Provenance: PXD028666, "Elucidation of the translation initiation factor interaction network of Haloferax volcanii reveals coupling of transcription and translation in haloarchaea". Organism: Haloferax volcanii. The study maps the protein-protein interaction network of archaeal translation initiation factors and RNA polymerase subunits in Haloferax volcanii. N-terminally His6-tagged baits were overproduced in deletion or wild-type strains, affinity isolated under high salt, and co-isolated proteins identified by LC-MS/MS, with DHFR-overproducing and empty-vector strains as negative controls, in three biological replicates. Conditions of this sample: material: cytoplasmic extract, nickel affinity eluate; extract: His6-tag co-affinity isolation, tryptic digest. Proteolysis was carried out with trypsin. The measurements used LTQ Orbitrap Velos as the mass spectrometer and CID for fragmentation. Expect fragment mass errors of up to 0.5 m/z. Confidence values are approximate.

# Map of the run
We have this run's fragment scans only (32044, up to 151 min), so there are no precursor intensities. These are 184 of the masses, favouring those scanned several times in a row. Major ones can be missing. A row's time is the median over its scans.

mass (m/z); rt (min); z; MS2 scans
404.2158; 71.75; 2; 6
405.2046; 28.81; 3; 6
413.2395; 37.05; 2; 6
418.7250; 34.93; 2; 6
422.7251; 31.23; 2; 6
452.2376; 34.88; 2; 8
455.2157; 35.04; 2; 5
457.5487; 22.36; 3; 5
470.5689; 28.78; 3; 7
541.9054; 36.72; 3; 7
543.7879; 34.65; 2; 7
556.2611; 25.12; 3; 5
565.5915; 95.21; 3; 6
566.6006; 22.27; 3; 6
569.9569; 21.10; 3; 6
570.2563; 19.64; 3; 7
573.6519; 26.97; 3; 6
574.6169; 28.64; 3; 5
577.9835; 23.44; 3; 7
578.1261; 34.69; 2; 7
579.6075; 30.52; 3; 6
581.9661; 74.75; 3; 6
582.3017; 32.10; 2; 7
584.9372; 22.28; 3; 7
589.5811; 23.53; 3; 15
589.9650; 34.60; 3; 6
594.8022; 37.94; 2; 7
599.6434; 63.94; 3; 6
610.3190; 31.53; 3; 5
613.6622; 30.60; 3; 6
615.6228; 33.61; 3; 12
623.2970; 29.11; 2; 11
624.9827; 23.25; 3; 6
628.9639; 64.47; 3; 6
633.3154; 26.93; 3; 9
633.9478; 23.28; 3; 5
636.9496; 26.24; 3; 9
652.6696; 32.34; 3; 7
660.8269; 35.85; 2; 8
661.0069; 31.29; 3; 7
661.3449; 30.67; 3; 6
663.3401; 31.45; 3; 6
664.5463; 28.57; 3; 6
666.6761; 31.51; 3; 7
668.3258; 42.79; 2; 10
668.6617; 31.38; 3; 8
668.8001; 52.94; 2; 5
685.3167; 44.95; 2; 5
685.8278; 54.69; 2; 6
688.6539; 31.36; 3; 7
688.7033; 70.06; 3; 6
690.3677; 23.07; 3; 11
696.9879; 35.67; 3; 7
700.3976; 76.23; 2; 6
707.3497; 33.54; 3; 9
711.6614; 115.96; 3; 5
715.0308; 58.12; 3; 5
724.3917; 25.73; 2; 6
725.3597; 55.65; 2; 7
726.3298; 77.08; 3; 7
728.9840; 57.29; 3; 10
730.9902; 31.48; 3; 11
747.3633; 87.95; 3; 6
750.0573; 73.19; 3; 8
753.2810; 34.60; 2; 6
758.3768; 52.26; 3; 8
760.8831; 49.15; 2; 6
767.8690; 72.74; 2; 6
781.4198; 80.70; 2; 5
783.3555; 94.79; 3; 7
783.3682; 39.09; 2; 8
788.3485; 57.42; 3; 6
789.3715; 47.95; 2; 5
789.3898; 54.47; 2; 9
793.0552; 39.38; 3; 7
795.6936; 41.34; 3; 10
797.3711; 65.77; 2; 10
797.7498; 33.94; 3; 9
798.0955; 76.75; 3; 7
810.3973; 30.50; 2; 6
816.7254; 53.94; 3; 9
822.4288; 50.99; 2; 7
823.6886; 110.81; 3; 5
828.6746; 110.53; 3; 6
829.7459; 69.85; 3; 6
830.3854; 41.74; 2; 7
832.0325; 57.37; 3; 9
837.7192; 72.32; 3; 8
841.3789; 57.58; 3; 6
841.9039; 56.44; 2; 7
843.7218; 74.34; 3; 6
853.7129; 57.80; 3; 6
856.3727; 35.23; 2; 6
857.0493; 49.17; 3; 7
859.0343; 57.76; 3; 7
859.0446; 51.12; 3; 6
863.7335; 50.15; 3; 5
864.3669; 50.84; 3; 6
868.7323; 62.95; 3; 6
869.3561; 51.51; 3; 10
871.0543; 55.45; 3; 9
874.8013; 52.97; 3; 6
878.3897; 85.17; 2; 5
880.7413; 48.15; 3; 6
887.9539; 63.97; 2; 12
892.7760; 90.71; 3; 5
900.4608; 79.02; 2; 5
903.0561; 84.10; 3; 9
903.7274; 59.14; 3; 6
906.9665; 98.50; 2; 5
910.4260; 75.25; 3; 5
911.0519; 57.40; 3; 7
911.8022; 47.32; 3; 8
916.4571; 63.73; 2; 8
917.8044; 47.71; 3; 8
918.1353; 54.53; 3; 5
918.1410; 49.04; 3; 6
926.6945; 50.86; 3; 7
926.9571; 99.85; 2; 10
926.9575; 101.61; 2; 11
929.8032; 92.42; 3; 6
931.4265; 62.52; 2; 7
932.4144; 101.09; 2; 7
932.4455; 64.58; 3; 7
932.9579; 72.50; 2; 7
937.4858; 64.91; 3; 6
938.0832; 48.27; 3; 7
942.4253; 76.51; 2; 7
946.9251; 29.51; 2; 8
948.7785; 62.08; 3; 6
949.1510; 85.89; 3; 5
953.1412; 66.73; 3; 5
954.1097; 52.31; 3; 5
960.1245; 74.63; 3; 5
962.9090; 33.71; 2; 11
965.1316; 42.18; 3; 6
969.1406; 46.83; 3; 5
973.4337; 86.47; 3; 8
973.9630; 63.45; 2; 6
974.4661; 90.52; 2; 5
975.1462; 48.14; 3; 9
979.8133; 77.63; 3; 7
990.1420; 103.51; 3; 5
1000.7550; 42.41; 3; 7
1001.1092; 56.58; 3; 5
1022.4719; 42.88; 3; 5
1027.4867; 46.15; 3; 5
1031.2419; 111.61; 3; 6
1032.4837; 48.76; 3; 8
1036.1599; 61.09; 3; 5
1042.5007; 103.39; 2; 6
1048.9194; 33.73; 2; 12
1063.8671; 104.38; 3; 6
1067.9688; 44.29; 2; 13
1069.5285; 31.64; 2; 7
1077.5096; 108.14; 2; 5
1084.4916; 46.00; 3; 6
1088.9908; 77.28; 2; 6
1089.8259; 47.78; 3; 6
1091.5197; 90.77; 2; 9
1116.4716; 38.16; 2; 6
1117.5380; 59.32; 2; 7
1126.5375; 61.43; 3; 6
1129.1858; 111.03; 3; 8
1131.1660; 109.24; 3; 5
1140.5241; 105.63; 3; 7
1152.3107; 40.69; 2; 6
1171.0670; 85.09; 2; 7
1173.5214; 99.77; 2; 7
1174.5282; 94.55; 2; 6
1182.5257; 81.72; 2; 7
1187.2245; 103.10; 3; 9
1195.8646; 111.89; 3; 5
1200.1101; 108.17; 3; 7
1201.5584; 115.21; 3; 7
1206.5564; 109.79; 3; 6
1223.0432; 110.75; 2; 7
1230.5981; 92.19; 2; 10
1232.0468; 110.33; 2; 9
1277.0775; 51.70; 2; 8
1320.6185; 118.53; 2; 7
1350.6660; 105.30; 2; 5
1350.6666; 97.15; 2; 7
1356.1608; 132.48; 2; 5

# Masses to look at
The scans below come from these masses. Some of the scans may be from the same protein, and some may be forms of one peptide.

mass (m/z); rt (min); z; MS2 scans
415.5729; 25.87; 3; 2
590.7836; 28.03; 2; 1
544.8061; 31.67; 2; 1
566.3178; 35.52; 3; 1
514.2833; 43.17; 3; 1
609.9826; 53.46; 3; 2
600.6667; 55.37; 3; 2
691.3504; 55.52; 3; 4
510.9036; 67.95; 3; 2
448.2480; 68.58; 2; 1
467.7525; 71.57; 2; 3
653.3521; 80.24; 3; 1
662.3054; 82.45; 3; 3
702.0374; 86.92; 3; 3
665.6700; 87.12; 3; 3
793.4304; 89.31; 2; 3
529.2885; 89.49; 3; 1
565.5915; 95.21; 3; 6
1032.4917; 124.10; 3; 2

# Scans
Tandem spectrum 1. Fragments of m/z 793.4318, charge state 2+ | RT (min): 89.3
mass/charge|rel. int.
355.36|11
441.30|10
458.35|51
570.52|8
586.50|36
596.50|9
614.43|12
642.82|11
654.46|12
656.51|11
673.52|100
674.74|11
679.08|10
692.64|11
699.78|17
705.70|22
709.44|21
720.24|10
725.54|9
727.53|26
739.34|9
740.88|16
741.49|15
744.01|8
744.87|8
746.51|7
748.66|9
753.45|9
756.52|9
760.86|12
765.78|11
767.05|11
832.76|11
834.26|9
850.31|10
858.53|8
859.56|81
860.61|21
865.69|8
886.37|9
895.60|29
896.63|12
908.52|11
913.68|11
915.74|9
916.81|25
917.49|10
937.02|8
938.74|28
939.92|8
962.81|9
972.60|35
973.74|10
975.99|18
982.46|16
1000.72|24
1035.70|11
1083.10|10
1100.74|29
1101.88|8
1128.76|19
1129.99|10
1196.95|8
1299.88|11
Sequence: DGTVLGAISVSQPVSR
Estimated confidence: 0.90
Other possibilities: none
From: Helix-turn-helix domain-containing protein (FQA18_09180, A0A558GAX7)
Fragment matches: 355.36 -> b_4-H2O; 458.35 -> y_4; 586.50 -> y_5; 596.50 -> b_7-H2O; 614.43 -> b_7; 673.52 -> y_6; 709.44 -> b_8-H2O; 727.53 -> b_8; 859.56 -> y_8; 860.61 -> y_8 iso1; 895.60 -> b_10-H2O; 896.63 -> b_10-H2O iso1; 913.68 -> b_10; 972.60 -> y_9; 973.74 -> y_9 iso1; 1000.72 -> b_11; 1100.74 -> y_11; 1101.88 -> y_11 iso1; 1128.76 -> b_12

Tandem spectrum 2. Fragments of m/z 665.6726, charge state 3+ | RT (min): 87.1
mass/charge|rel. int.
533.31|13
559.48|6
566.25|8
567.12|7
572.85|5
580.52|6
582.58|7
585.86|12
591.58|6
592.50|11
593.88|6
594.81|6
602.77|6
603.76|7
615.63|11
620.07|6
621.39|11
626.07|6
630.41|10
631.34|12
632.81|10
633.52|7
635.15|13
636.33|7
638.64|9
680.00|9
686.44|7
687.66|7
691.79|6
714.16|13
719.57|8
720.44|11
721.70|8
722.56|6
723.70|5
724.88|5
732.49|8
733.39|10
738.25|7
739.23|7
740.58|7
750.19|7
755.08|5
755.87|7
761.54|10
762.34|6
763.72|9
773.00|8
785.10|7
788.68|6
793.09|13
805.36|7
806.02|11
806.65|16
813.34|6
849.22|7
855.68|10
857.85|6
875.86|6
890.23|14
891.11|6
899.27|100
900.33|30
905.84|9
Sequence: VVSVLDDHGPADAWTVSAR
Estimated confidence: 0.25
Other possibilities: none
From: MBL fold metallo-hydrolase (JK351_10695, A0A8T5CCH3), if the peptide is right
Fragment matches: 533.31 -> y_5; 719.57 -> y_6; 806.02 -> y_15^2; 855.68 -> y_16^2; 899.27 -> y_17^2

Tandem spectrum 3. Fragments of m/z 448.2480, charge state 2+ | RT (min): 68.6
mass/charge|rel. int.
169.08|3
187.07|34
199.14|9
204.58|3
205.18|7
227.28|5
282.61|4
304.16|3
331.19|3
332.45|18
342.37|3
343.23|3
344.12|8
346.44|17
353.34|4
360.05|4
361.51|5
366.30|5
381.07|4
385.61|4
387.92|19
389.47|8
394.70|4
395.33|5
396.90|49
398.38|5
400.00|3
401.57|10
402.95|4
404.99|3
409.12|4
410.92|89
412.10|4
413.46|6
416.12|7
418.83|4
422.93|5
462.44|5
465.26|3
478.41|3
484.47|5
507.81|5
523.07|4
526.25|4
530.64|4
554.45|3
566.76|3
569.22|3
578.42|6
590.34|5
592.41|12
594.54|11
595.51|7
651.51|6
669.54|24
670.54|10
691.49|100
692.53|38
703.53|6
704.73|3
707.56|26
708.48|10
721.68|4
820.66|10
Sequence: LLDHLVEG
Estimated confidence: 0.55
Other possibilities: none
From: Winged helix-turn-helix transcriptional regulator (FQA18_15905, A0A558G7F8), if the peptide is right
Fragment matches: 199.14 -> a_2; 205.18 -> y_2; 227.28 -> b_2; 304.16 -> y_3; 342.37 -> b_3; 346.44 -> b_6^2; 410.92 -> b_7^2; 554.45 -> y_5; 592.41 -> b_5; 669.54 -> y_6; 670.54 -> y_6 iso1; 691.49 -> b_6; 692.53 -> b_6 iso1; 820.66 -> b_7

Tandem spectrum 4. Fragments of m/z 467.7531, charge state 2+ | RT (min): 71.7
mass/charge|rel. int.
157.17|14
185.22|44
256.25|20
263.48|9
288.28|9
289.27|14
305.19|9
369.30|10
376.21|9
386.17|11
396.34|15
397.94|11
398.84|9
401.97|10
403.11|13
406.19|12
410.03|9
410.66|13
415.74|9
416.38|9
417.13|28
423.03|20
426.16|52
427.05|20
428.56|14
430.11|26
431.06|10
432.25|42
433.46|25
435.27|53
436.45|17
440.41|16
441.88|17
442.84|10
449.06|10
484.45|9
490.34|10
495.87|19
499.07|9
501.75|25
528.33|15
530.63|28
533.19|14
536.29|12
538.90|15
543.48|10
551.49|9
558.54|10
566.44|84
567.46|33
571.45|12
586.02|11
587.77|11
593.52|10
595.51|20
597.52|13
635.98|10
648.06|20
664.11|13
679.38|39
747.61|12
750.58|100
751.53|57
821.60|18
Sequence: LAALDFER
Estimated confidence: 0.98
Other possibilities: none
From: MBL fold metallo-hydrolase (JK351_10695, A0A8T5CCH3)
Fragment matches: 157.17 -> a_2 or y_1-H2O; 185.22 -> b_2; 256.25 -> b_3; 369.30 -> b_4; 484.45 -> b_5; 566.44 -> y_4; 567.46 -> y_4 iso1; 679.38 -> y_5; 750.58 -> y_6; 751.53 -> y_6 iso1; 821.60 -> y_7

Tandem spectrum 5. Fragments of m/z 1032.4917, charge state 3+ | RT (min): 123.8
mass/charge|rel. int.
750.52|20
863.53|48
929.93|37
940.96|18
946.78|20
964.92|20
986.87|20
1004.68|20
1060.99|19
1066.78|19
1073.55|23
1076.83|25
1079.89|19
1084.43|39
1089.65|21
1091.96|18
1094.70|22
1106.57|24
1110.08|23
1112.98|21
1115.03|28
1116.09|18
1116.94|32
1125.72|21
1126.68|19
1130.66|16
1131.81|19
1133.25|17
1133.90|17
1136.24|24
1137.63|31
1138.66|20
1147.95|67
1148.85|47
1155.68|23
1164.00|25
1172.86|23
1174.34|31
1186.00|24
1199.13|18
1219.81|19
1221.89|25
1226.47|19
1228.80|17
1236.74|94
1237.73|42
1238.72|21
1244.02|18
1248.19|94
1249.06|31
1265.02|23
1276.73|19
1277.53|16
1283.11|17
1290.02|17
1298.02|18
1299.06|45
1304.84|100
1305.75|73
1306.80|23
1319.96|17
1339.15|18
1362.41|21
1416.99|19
Sequence: MNNERFTDEVPDIVQSAAN[+0.9840]VIELHTNH isolated at M+1
Estimated confidence: 0.20
Other possibilities: MNNERFTDEVPDIVQ[+0.9840]SAANVIELHTNH isolated at M+1 [0.15]; MN[+0.9840]NERFTDEVPDIVQSAANVIELHTNH isolated at M+1 [0.10]; MNN[+0.9840]ERFTDEVPDIVQSAANVIELHTNH isolated at M+1 [0.05]
From: Helix-turn-helix domain-containing protein (FQA18_09180, A0A558GAX7), if the peptide is right
Fragment matches under the best match: 750.52 -> y_6; 863.53 -> y_7; 1116.94 -> b_20^2; 1130.66 -> y_10-H2O; 1137.63 -> b_9; 1138.66 -> b_9 iso1; 1219.81 -> y_11; 1236.74 -> b_10

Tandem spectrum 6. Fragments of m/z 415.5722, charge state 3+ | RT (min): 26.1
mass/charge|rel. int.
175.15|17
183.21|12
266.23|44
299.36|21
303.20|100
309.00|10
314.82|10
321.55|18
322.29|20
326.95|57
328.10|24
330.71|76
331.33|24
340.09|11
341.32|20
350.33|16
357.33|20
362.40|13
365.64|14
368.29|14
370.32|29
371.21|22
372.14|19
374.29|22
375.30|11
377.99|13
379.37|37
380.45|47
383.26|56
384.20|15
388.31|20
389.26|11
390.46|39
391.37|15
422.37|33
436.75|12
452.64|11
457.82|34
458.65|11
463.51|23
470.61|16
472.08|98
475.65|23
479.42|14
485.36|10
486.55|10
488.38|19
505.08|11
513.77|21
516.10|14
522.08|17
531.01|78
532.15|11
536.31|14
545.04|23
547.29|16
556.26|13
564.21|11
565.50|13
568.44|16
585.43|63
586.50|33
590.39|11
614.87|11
Sequence: RLLSDETVRR
Estimated confidence: 0.95
Other possibilities: none
From: Winged helix-turn-helix transcriptional regulator (FQA18_15905, A0A558G7F8)
Fragment matches: 175.15 -> y_1; 266.23 -> y_4^2; 330.71 -> y_5^2; 331.33 -> y_2; 383.26 -> b_3; 384.20 -> b_3 iso1; 388.31 -> y_6^2; 457.82 -> b_8^2; 488.38 -> y_8^2; 545.04 -> y_9^2; 585.43 -> b_5

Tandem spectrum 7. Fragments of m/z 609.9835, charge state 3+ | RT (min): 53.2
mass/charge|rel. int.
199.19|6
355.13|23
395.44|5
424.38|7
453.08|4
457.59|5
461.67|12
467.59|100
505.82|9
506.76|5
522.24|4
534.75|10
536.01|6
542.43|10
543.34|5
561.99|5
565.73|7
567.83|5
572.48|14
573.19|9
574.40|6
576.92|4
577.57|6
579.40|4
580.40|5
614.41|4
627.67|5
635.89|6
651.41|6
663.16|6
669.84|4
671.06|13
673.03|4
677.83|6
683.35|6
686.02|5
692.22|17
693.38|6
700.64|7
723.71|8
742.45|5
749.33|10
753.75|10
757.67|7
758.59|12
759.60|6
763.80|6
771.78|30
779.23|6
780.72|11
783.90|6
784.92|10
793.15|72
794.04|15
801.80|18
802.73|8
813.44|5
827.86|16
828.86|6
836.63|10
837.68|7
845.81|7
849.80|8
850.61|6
Sequence: LLSDETVRRSEFYGR
Estimated confidence: 0.99
Other possibilities: none
From: Winged helix-turn-helix transcriptional regulator (FQA18_15905, A0A558G7F8)
Fragment matches: 395.44 -> y_3; 467.59 -> y_11^3; 505.82 -> y_12^3; 534.75 -> y_13^3; 542.43 -> y_4; 543.34 -> y_4 iso1; 572.48 -> y_14^3; 700.64 -> y_11^2; 758.59 -> b_7 or y_6; 801.80 -> y_13^2; 827.86 -> b_14^2

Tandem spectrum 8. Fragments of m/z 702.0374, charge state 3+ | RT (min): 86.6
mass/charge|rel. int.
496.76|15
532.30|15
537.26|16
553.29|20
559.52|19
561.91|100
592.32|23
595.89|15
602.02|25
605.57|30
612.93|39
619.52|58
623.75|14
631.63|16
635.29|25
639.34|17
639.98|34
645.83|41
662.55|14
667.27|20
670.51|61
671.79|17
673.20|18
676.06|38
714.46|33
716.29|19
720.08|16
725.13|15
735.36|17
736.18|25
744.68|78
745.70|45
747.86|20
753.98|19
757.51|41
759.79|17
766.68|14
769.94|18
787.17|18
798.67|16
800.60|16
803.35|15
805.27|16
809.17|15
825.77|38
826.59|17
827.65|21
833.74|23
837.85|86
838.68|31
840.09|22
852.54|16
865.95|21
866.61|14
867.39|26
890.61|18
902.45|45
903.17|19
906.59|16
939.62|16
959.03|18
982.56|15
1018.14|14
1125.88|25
Sequence: STLEWHLDHLVERDVVR
Estimated confidence: 0.85
Other possibilities: none
From: Winged helix-turn-helix transcriptional regulator (FQA18_15905, A0A558G7F8)
Fragment matches: 561.91 -> y_9^2; 619.52 -> y_10^2; 676.06 -> y_11^2; 744.68 -> y_12^2; 809.17 -> b_13^2; 837.85 -> y_13^2; 866.61 -> b_14^2; 867.39 -> b_7; 902.45 -> y_14^2; 982.56 -> b_8

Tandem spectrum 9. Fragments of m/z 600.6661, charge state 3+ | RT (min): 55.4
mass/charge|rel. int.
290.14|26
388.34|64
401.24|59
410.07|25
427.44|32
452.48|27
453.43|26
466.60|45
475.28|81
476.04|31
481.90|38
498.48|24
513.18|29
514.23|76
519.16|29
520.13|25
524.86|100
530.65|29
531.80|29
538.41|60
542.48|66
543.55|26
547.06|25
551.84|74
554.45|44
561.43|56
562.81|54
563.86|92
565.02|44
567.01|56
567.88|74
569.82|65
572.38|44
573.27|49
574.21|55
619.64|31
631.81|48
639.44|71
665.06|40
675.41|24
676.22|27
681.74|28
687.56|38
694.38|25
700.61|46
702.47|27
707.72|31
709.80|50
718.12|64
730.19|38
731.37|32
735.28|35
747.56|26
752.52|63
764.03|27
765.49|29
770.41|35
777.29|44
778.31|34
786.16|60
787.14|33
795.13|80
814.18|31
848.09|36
Sequence: DLHNRVTLVLTHPER
Estimated confidence: 0.99
Other possibilities: none
From: Winged helix-turn-helix transcriptional regulator (FQA18_15905, A0A558G7F8)
Fragment matches: 401.24 -> y_3; 410.07 -> b_7-H2O^2; 475.28 -> b_8^2; 524.86 -> b_9^2 or y_13^3; 538.41 -> y_4; 639.44 -> y_5; 700.61 -> b_12^2; 718.12 -> y_12^2; 752.52 -> y_6

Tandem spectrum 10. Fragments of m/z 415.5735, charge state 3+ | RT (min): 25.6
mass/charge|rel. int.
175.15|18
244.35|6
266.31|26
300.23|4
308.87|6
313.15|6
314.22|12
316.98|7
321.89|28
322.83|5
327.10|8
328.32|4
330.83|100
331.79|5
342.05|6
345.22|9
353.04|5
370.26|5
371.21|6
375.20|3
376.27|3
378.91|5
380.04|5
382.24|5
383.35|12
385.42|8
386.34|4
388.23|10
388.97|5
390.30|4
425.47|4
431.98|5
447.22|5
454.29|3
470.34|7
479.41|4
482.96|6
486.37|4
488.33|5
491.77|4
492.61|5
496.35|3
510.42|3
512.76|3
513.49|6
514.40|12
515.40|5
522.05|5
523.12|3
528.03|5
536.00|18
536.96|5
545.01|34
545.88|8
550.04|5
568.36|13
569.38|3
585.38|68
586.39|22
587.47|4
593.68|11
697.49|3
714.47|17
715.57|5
The same precursor as scan 6 and at about the same time. Recurring here: that scan's b_3, b_5, y_1, y_4^2, y_5^2, y_6^2, y_8^2 and y_9^2.
Sequence: RLLSDETVRR
Estimated confidence: 0.99
Other possibilities: none
From: Winged helix-turn-helix transcriptional regulator (FQA18_15905, A0A558G7F8)
Fragment matches: 175.15 -> y_1; 266.31 -> y_4^2; 314.22 -> y_2-NH3; 321.89 -> y_5-H2O^2; 330.83 -> y_5^2; 383.35 -> b_3; 388.23 -> y_6^2; 470.34 -> b_4; 488.33 -> y_8^2; 514.40 -> y_4-NH3; 515.40 -> y_4-NH3 iso1; 536.00 -> b_9^2 or y_9-H2O^2; 545.01 -> y_9^2; 568.36 -> b_5-NH3; 569.38 -> b_5-NH3 iso1; 585.38 -> b_5; 586.39 -> b_5 iso1; 714.47 -> b_6; 715.57 -> b_6 iso1

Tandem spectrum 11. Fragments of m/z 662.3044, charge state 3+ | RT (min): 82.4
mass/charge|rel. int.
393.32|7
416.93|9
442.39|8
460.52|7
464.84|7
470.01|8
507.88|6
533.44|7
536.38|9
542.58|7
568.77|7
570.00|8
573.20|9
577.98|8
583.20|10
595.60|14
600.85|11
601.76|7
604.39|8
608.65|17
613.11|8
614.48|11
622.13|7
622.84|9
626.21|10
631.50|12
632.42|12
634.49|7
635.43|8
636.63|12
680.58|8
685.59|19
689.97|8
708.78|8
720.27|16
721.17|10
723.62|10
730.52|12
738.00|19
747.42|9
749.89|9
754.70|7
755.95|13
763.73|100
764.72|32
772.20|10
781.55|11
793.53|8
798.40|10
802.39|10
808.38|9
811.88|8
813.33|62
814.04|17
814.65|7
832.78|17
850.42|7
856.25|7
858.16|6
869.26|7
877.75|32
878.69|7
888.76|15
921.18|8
Sequence: SGSEVSYVNDDFPLYHR
Estimated confidence: 0.90
Other possibilities: none
From: Methyltransferase domain-containing protein (JK351_02255, A0A8T5BVS7)
Fragment matches: 416.93 -> y_6^2; 755.95 -> b_14^2; 763.73 -> y_12^2; 813.33 -> y_13^2; 877.75 -> y_14^2; 921.18 -> y_15^2

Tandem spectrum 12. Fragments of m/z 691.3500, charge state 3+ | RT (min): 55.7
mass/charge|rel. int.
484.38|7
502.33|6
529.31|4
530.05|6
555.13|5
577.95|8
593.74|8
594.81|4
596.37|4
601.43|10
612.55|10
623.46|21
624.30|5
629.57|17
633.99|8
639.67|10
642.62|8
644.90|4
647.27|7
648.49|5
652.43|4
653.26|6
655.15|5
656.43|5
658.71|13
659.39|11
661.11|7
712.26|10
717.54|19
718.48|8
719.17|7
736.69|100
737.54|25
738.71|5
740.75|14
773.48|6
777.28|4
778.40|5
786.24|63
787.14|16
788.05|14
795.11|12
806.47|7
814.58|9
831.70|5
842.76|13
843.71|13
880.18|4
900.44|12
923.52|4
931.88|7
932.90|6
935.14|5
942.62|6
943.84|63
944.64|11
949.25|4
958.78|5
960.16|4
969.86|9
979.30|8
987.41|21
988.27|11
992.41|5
Sequence: VSSDLVITAENEGNGPTRGR
Estimated confidence: 0.99
Other possibilities: none
From: Methyltransferase domain-containing protein (JK351_02255, A0A8T5BVS7)
Fragment matches: 484.38 -> b_5-H2O; 502.33 -> b_5; 593.74 -> y_11^2; 601.43 -> b_6; 629.57 -> y_12^2 or y_18^3; 658.71 -> b_13^2 or y_19^3; 736.69 -> y_14^2; 786.24 -> y_15^2; 814.58 -> y_8; 842.76 -> y_16^2; 900.44 -> y_17^2; 943.84 -> y_18^2; 987.41 -> y_19^2

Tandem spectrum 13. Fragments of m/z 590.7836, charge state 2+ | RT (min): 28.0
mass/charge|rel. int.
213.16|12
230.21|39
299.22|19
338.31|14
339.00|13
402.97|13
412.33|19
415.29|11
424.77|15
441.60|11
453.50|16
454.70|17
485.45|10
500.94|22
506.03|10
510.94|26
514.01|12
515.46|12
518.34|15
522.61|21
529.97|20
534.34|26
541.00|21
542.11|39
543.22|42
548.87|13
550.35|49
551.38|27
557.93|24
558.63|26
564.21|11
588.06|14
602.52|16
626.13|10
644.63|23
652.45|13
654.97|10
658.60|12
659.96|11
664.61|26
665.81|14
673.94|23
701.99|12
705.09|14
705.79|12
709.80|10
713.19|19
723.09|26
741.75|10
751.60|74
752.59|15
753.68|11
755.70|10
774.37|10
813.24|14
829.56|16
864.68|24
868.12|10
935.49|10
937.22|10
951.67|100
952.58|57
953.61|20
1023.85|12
Sequence: TQSISNPDYR
Estimated confidence: 0.99
Other possibilities: none
From: TetR/AcrR family transcriptional regulator (JK351_09075, A0A8T5C2R6)
Fragment matches: 213.16 -> b_2-NH3; 230.21 -> b_2; 299.22 -> b_3-H2O; 338.31 -> y_2; 412.33 -> b_4-H2O; 453.50 -> y_3; 550.35 -> y_4; 664.61 -> y_5; 751.60 -> y_6; 752.59 -> y_6 iso1; 864.68 -> y_7; 951.67 -> y_8; 952.58 -> y_8 iso1

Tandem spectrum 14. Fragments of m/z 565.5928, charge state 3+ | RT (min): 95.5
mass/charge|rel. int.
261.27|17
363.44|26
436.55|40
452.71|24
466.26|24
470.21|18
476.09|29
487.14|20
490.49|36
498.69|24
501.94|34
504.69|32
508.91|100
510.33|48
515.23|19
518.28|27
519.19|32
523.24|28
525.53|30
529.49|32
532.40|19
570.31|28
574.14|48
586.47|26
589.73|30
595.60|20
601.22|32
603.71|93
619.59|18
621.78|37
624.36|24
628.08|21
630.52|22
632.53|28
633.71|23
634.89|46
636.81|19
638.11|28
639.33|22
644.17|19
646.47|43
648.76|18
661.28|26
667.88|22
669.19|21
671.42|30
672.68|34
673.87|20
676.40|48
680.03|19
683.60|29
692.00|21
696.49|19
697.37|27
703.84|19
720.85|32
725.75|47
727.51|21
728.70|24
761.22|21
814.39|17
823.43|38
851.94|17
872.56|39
Sequence: THYFPPEFDAWER
Estimated confidence: 0.99
Other possibilities: none
From: Winged helix-turn-helix transcriptional regulator (FQA18_15905, A0A558G7F8)
Fragment matches: 363.44 -> b_6-H2O^2; 490.49 -> y_3; 510.33 -> b_8^2; 525.53 -> y_8^2; 574.14 -> y_9^2; 603.71 -> b_10^2; 646.47 -> b_5; 676.40 -> y_5; 696.49 -> b_11^2; 761.22 -> b_12^2; 823.43 -> y_6; 872.56 -> b_7

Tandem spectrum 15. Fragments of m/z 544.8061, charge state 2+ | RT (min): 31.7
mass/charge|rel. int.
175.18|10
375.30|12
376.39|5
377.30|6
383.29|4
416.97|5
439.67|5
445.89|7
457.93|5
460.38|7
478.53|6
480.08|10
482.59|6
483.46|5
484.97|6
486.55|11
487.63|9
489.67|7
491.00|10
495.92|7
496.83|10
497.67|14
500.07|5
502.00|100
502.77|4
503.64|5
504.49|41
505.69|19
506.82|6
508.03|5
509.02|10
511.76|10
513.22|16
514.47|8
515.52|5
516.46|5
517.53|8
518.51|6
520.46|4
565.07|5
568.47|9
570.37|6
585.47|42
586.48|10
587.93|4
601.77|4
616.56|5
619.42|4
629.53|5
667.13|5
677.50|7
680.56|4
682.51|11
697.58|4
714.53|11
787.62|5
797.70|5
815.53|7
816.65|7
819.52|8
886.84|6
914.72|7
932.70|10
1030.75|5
Against scan 6, this peptide measures about 156.10 Da lighter. Shared peaks include that scan's b_3, b_5 and y_1.
Sequence: RLLSDETVR
Estimated confidence: 0.99
Other possibilities: none
From: Winged helix-turn-helix transcriptional regulator (FQA18_15905, A0A558G7F8)
Fragment matches: 175.18 -> y_1; 375.30 -> y_3; 383.29 -> b_3; 504.49 -> y_4; 568.47 -> b_5-NH3; 585.47 -> b_5; 586.48 -> b_5 iso1; 619.42 -> y_5; 697.58 -> b_6-NH3; 714.53 -> b_6; 815.53 -> b_7; 819.52 -> y_7; 932.70 -> y_8

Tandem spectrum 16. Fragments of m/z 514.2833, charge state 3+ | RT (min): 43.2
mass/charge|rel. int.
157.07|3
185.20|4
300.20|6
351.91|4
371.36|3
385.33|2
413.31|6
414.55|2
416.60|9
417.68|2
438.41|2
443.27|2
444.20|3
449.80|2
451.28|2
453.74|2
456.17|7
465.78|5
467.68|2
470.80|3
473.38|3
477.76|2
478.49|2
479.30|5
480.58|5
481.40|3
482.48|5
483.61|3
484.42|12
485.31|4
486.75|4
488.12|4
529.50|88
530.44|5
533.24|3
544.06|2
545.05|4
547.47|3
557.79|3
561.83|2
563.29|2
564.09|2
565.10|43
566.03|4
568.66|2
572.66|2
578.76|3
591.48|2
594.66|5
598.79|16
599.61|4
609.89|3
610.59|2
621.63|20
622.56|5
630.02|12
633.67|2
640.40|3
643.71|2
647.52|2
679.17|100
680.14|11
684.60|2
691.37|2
Sequence: ALDLAPGQVQHHVR
Estimated confidence: 0.90
Other possibilities: none
From: Winged helix-turn-helix transcriptional regulator (FQA18_15905, A0A558G7F8)
Fragment matches: 185.20 -> b_2; 300.20 -> b_3; 413.31 -> b_4; 484.42 -> b_5; 485.31 -> b_5 iso1; 529.50 -> y_9^2; 565.10 -> y_10^2; 621.63 -> y_11^2; 679.17 -> y_12^2

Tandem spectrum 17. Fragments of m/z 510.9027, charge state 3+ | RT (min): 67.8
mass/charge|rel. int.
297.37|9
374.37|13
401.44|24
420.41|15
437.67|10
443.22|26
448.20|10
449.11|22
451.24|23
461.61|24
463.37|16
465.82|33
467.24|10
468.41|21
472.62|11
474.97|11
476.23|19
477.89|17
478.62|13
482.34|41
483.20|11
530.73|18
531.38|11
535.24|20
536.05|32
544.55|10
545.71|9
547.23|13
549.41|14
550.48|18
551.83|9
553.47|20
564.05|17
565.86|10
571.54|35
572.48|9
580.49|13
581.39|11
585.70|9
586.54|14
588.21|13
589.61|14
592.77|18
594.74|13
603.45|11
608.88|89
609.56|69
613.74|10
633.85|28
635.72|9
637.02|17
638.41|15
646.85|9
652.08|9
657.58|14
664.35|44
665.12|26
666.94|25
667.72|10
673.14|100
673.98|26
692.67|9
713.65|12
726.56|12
Sequence: GEPFDALAEADPDAL
Estimated confidence: 0.35
Other possibilities: none
From: DNA mismatch repair protein (JK351_01235, A0A8T5C9C5), if the peptide is right
Fragment matches: 401.44 -> b_8^2; 465.82 -> b_9^2

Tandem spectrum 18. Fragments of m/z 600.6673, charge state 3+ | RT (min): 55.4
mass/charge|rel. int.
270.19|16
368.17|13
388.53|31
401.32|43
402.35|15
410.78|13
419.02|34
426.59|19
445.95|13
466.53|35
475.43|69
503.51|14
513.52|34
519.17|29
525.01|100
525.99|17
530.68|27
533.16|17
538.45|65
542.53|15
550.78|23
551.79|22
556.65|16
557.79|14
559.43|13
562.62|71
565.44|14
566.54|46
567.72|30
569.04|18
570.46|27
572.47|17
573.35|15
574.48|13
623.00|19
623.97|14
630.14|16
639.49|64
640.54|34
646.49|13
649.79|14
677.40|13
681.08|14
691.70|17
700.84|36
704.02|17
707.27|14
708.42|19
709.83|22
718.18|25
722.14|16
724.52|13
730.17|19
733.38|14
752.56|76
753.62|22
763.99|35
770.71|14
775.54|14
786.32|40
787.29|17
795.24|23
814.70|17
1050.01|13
Same precursor as scan 9 and at about the same time. The peaks in common include scan 9's b_8^2, b_12^2, y_3, y_4, y_5, y_6 and y_12^2.
Sequence: DLHNRVTLVLTHPER
Estimated confidence: 0.99
Other possibilities: none
From: Winged helix-turn-helix transcriptional regulator (FQA18_15905, A0A558G7F8)
Fragment matches: 401.32 -> y_3; 402.35 -> y_3 iso1; 419.02 -> b_7^2; 426.59 -> y_7^2; 466.53 -> b_8-H2O^2; 475.43 -> b_8^2; 525.01 -> b_9^2 or y_13^3; 538.45 -> y_4; 562.62 -> y_14^3; 639.49 -> y_5; 640.54 -> y_5 iso1; 691.70 -> b_12-H2O^2; 700.84 -> b_12^2; 718.18 -> y_12^2; 752.56 -> y_6; 753.62 -> y_6 iso1; 786.32 -> y_13^2

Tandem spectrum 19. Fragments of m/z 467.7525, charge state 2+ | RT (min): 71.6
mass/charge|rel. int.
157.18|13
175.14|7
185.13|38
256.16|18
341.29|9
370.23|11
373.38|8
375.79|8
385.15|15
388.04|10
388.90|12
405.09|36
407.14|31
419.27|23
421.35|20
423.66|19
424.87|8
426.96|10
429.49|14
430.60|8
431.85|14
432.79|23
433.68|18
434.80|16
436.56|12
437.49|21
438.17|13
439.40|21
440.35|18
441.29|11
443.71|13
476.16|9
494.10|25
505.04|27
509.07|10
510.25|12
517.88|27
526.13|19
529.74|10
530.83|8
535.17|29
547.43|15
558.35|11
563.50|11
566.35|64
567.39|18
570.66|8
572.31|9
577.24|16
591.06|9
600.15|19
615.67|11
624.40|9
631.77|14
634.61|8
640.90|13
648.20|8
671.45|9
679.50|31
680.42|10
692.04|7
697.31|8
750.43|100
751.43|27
Same precursor as scan 4 and at about the same time. The peaks in common include that scan's b_2, b_3, y_4, y_5 and y_6.
Sequence: LAALDFER
Estimated confidence: 0.95
Other possibilities: none
From: MBL fold metallo-hydrolase (JK351_10695, A0A8T5CCH3)
Fragment matches: 157.18 -> a_2 or y_1-H2O; 175.14 -> y_1; 185.13 -> b_2; 256.16 -> b_3; 375.79 -> y_6^2; 566.35 -> y_4; 567.39 -> y_4 iso1; 679.50 -> y_5; 680.42 -> y_5 iso1; 750.43 -> y_6; 751.43 -> y_6 iso1

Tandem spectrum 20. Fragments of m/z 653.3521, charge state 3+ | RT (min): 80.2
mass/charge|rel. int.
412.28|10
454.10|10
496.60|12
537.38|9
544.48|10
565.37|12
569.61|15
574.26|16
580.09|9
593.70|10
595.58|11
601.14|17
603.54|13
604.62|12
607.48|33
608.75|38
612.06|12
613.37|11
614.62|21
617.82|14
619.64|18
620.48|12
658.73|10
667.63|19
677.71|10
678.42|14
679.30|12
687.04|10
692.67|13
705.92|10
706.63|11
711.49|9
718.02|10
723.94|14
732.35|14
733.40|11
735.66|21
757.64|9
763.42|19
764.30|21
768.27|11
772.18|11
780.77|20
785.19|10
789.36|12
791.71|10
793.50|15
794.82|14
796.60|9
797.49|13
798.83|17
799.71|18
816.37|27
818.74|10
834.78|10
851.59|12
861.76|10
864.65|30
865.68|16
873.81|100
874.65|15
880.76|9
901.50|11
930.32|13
Sequence: VLDALREHGSSSVTFLAR
Estimated confidence: 0.99
Other possibilities: none
From: Helix-turn-helix domain-containing protein (FQA18_09180, A0A558GAX7)
Fragment matches: 607.48 -> y_5; 723.94 -> y_13^2; 793.50 -> y_7; 797.49 -> b_7; 864.65 -> y_16-H2O^2; 873.81 -> y_16^2

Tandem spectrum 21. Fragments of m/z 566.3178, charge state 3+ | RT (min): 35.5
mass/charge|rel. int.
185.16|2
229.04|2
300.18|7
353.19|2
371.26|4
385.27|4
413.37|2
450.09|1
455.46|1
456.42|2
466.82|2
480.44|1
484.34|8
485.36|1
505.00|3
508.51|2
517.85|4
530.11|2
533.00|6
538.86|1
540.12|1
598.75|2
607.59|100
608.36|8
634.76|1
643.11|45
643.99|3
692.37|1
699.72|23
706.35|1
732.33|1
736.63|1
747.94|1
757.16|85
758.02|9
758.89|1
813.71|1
Against scan 16, the neutral mass is about 156.10 Da heavier. Shared peaks include scan 16's b_3 and b_5. Moved by the same mass, divided by the ion's charge: scan 16's y_9^2 to 607.59 (y_10^2 here), y_10^2 to 643.11 (y_11^2 here), y_11^2 to 699.72 (y_12^2 here), y_12^2 to 757.16 (y_13^2 here).
Sequence: ALDLAPGQVQHHVRR
Estimated confidence: 0.99
Other possibilities: none
From: Winged helix-turn-helix transcriptional regulator (FQA18_15905, A0A558G7F8)
Fragment matches: 300.18 -> b_3; 385.27 -> a_4; 484.34 -> b_5; 485.36 -> b_5 iso1; 505.00 -> y_13^3; 607.59 -> y_10^2; 643.11 -> y_11^2; 699.72 -> y_12^2; 757.16 -> y_13^2

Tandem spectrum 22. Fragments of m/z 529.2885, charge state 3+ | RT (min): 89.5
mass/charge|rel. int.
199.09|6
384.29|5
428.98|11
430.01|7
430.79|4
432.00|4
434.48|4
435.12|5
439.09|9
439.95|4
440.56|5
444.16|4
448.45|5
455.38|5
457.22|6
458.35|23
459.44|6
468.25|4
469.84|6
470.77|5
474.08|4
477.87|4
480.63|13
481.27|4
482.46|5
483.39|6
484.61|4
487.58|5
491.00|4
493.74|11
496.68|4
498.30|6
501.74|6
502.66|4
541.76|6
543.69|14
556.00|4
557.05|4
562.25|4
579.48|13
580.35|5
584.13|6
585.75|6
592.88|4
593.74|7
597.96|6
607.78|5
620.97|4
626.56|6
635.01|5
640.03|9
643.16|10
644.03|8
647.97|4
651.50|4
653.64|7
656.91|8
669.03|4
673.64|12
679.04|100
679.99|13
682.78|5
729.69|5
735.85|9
Sequence: DGTVLGAISVSQPVSR
Estimated confidence: 0.90
Other possibilities: none
From: Helix-turn-helix domain-containing protein (FQA18_09180, A0A558GAX7)
Fragment matches: 458.35 -> y_4; 459.44 -> y_4 iso1; 543.69 -> b_6; 656.91 -> y_13^2; 673.64 -> y_6

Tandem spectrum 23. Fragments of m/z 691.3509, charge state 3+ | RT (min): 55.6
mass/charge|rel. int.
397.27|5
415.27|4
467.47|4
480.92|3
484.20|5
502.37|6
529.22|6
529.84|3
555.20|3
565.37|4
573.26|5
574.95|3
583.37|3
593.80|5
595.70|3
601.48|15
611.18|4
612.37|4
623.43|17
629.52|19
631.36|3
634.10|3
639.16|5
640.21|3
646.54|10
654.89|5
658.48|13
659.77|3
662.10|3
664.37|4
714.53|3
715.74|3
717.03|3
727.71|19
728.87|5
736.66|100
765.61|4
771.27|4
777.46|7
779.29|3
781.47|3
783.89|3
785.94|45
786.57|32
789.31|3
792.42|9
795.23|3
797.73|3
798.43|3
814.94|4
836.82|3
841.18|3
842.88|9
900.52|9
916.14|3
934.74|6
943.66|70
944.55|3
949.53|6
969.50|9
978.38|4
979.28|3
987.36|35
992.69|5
Same precursor as scan 12 and at about the same time. Recurring here: scan 12's b_5, b_6, y_14^2, y_15^2 and y_19^2.
Sequence: VSSDLVITAENEGNGPTRGR
Estimated confidence: 0.99
Other possibilities: none
From: Methyltransferase domain-containing protein (JK351_02255, A0A8T5BVS7)
Fragment matches: 502.37 -> b_5; 601.48 -> b_6; 629.52 -> y_12^2 or y_18^3; 658.48 -> b_13^2 or y_19^3; 714.53 -> b_7; 727.71 -> y_14-H2O^2; 736.66 -> y_14^2; 785.94 -> y_15^2; 792.42 -> b_16^2; 842.88 -> y_16^2 or b_17^2; 943.66 -> y_9 or y_18^2; 987.36 -> y_19^2

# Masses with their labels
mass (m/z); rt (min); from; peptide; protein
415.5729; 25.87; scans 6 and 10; RLLSDETVRR; Winged helix-turn-helix transcriptional regulator (A0A558G7F8)
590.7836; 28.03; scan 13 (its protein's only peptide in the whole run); TQSISNPDYR; TetR/AcrR family transcriptional regulator (A0A8T5C2R6) (rests on one peptide)
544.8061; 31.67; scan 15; RLLSDETVR; Winged helix-turn-helix transcriptional regulator (A0A558G7F8)
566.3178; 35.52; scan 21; ALDLAPGQVQHHVRR; Winged helix-turn-helix transcriptional regulator (A0A558G7F8)
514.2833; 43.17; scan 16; ALDLAPGQVQHHVR; Winged helix-turn-helix transcriptional regulator (A0A558G7F8)
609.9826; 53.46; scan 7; LLSDETVRRSEFYGR; Winged helix-turn-helix transcriptional regulator (A0A558G7F8)
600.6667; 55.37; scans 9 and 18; DLHNRVTLVLTHPER; Winged helix-turn-helix transcriptional regulator (A0A558G7F8)
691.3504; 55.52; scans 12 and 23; VSSDLVITAENEGNGPTRGR; Methyltransferase domain-containing protein (A0A8T5BVS7)
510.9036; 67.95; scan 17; GEPFDALAEADPDAL (only a guess); DNA mismatch repair protein (A0A8T5C9C5), if the peptide is right
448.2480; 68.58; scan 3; LLDHLVEG (uncertain); Winged helix-turn-helix transcriptional regulator (A0A558G7F8), if the peptide is right
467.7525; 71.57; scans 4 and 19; LAALDFER; MBL fold metallo-hydrolase (A0A8T5CCH3)
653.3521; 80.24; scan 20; VLDALREHGSSSVTFLAR; Helix-turn-helix domain-containing protein (A0A558GAX7)
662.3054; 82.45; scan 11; SGSEVSYVNDDFPLYHR; Methyltransferase domain-containing protein (A0A8T5BVS7)
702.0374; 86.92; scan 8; STLEWHLDHLVERDVVR; Winged helix-turn-helix transcriptional regulator (A0A558G7F8)
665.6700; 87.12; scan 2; VVSVLDDHGPADAWTVSAR (only a guess); MBL fold metallo-hydrolase (A0A8T5CCH3), if the peptide is right
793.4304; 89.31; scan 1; DGTVLGAISVSQPVSR; Helix-turn-helix domain-containing protein (A0A558GAX7)
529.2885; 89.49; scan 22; DGTVLGAISVSQPVSR; Helix-turn-helix domain-containing protein (A0A558GAX7)
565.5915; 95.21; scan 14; THYFPPEFDAWER; Winged helix-turn-helix transcriptional regulator (A0A558G7F8)
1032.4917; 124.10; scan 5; MNNERFTDEVPDIVQSAAN[+0.9840]VIELHTNH isolated at M+1 (only a guess); Helix-turn-helix domain-containing protein (A0A558GAX7), if the peptide is right

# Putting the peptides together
- Scans 1, 20 and 22: 2 peptides of Helix-turn-helix domain-containing protein (FQA18_09180, A0A558GAX7). These scans cover residues 18-35 and 211-226 of its 253 residues. Scan 5 may belong here too.
- Scans 6, 7, 8, 9, 10, 14, 15, 16, 18 and 21: 8 peptides of Winged helix-turn-helix transcriptional regulator (FQA18_15905, A0A558G7F8). These scans cover residues 26-68, 106-122 and 126-140 of its 170 residues. Scan 3 may belong here too.
- Scans 11, 12 and 23: 2 peptides of Methyltransferase domain-containing protein (JK351_02255, A0A8T5BVS7). These scans cover residues 139-175 of its 205 residues.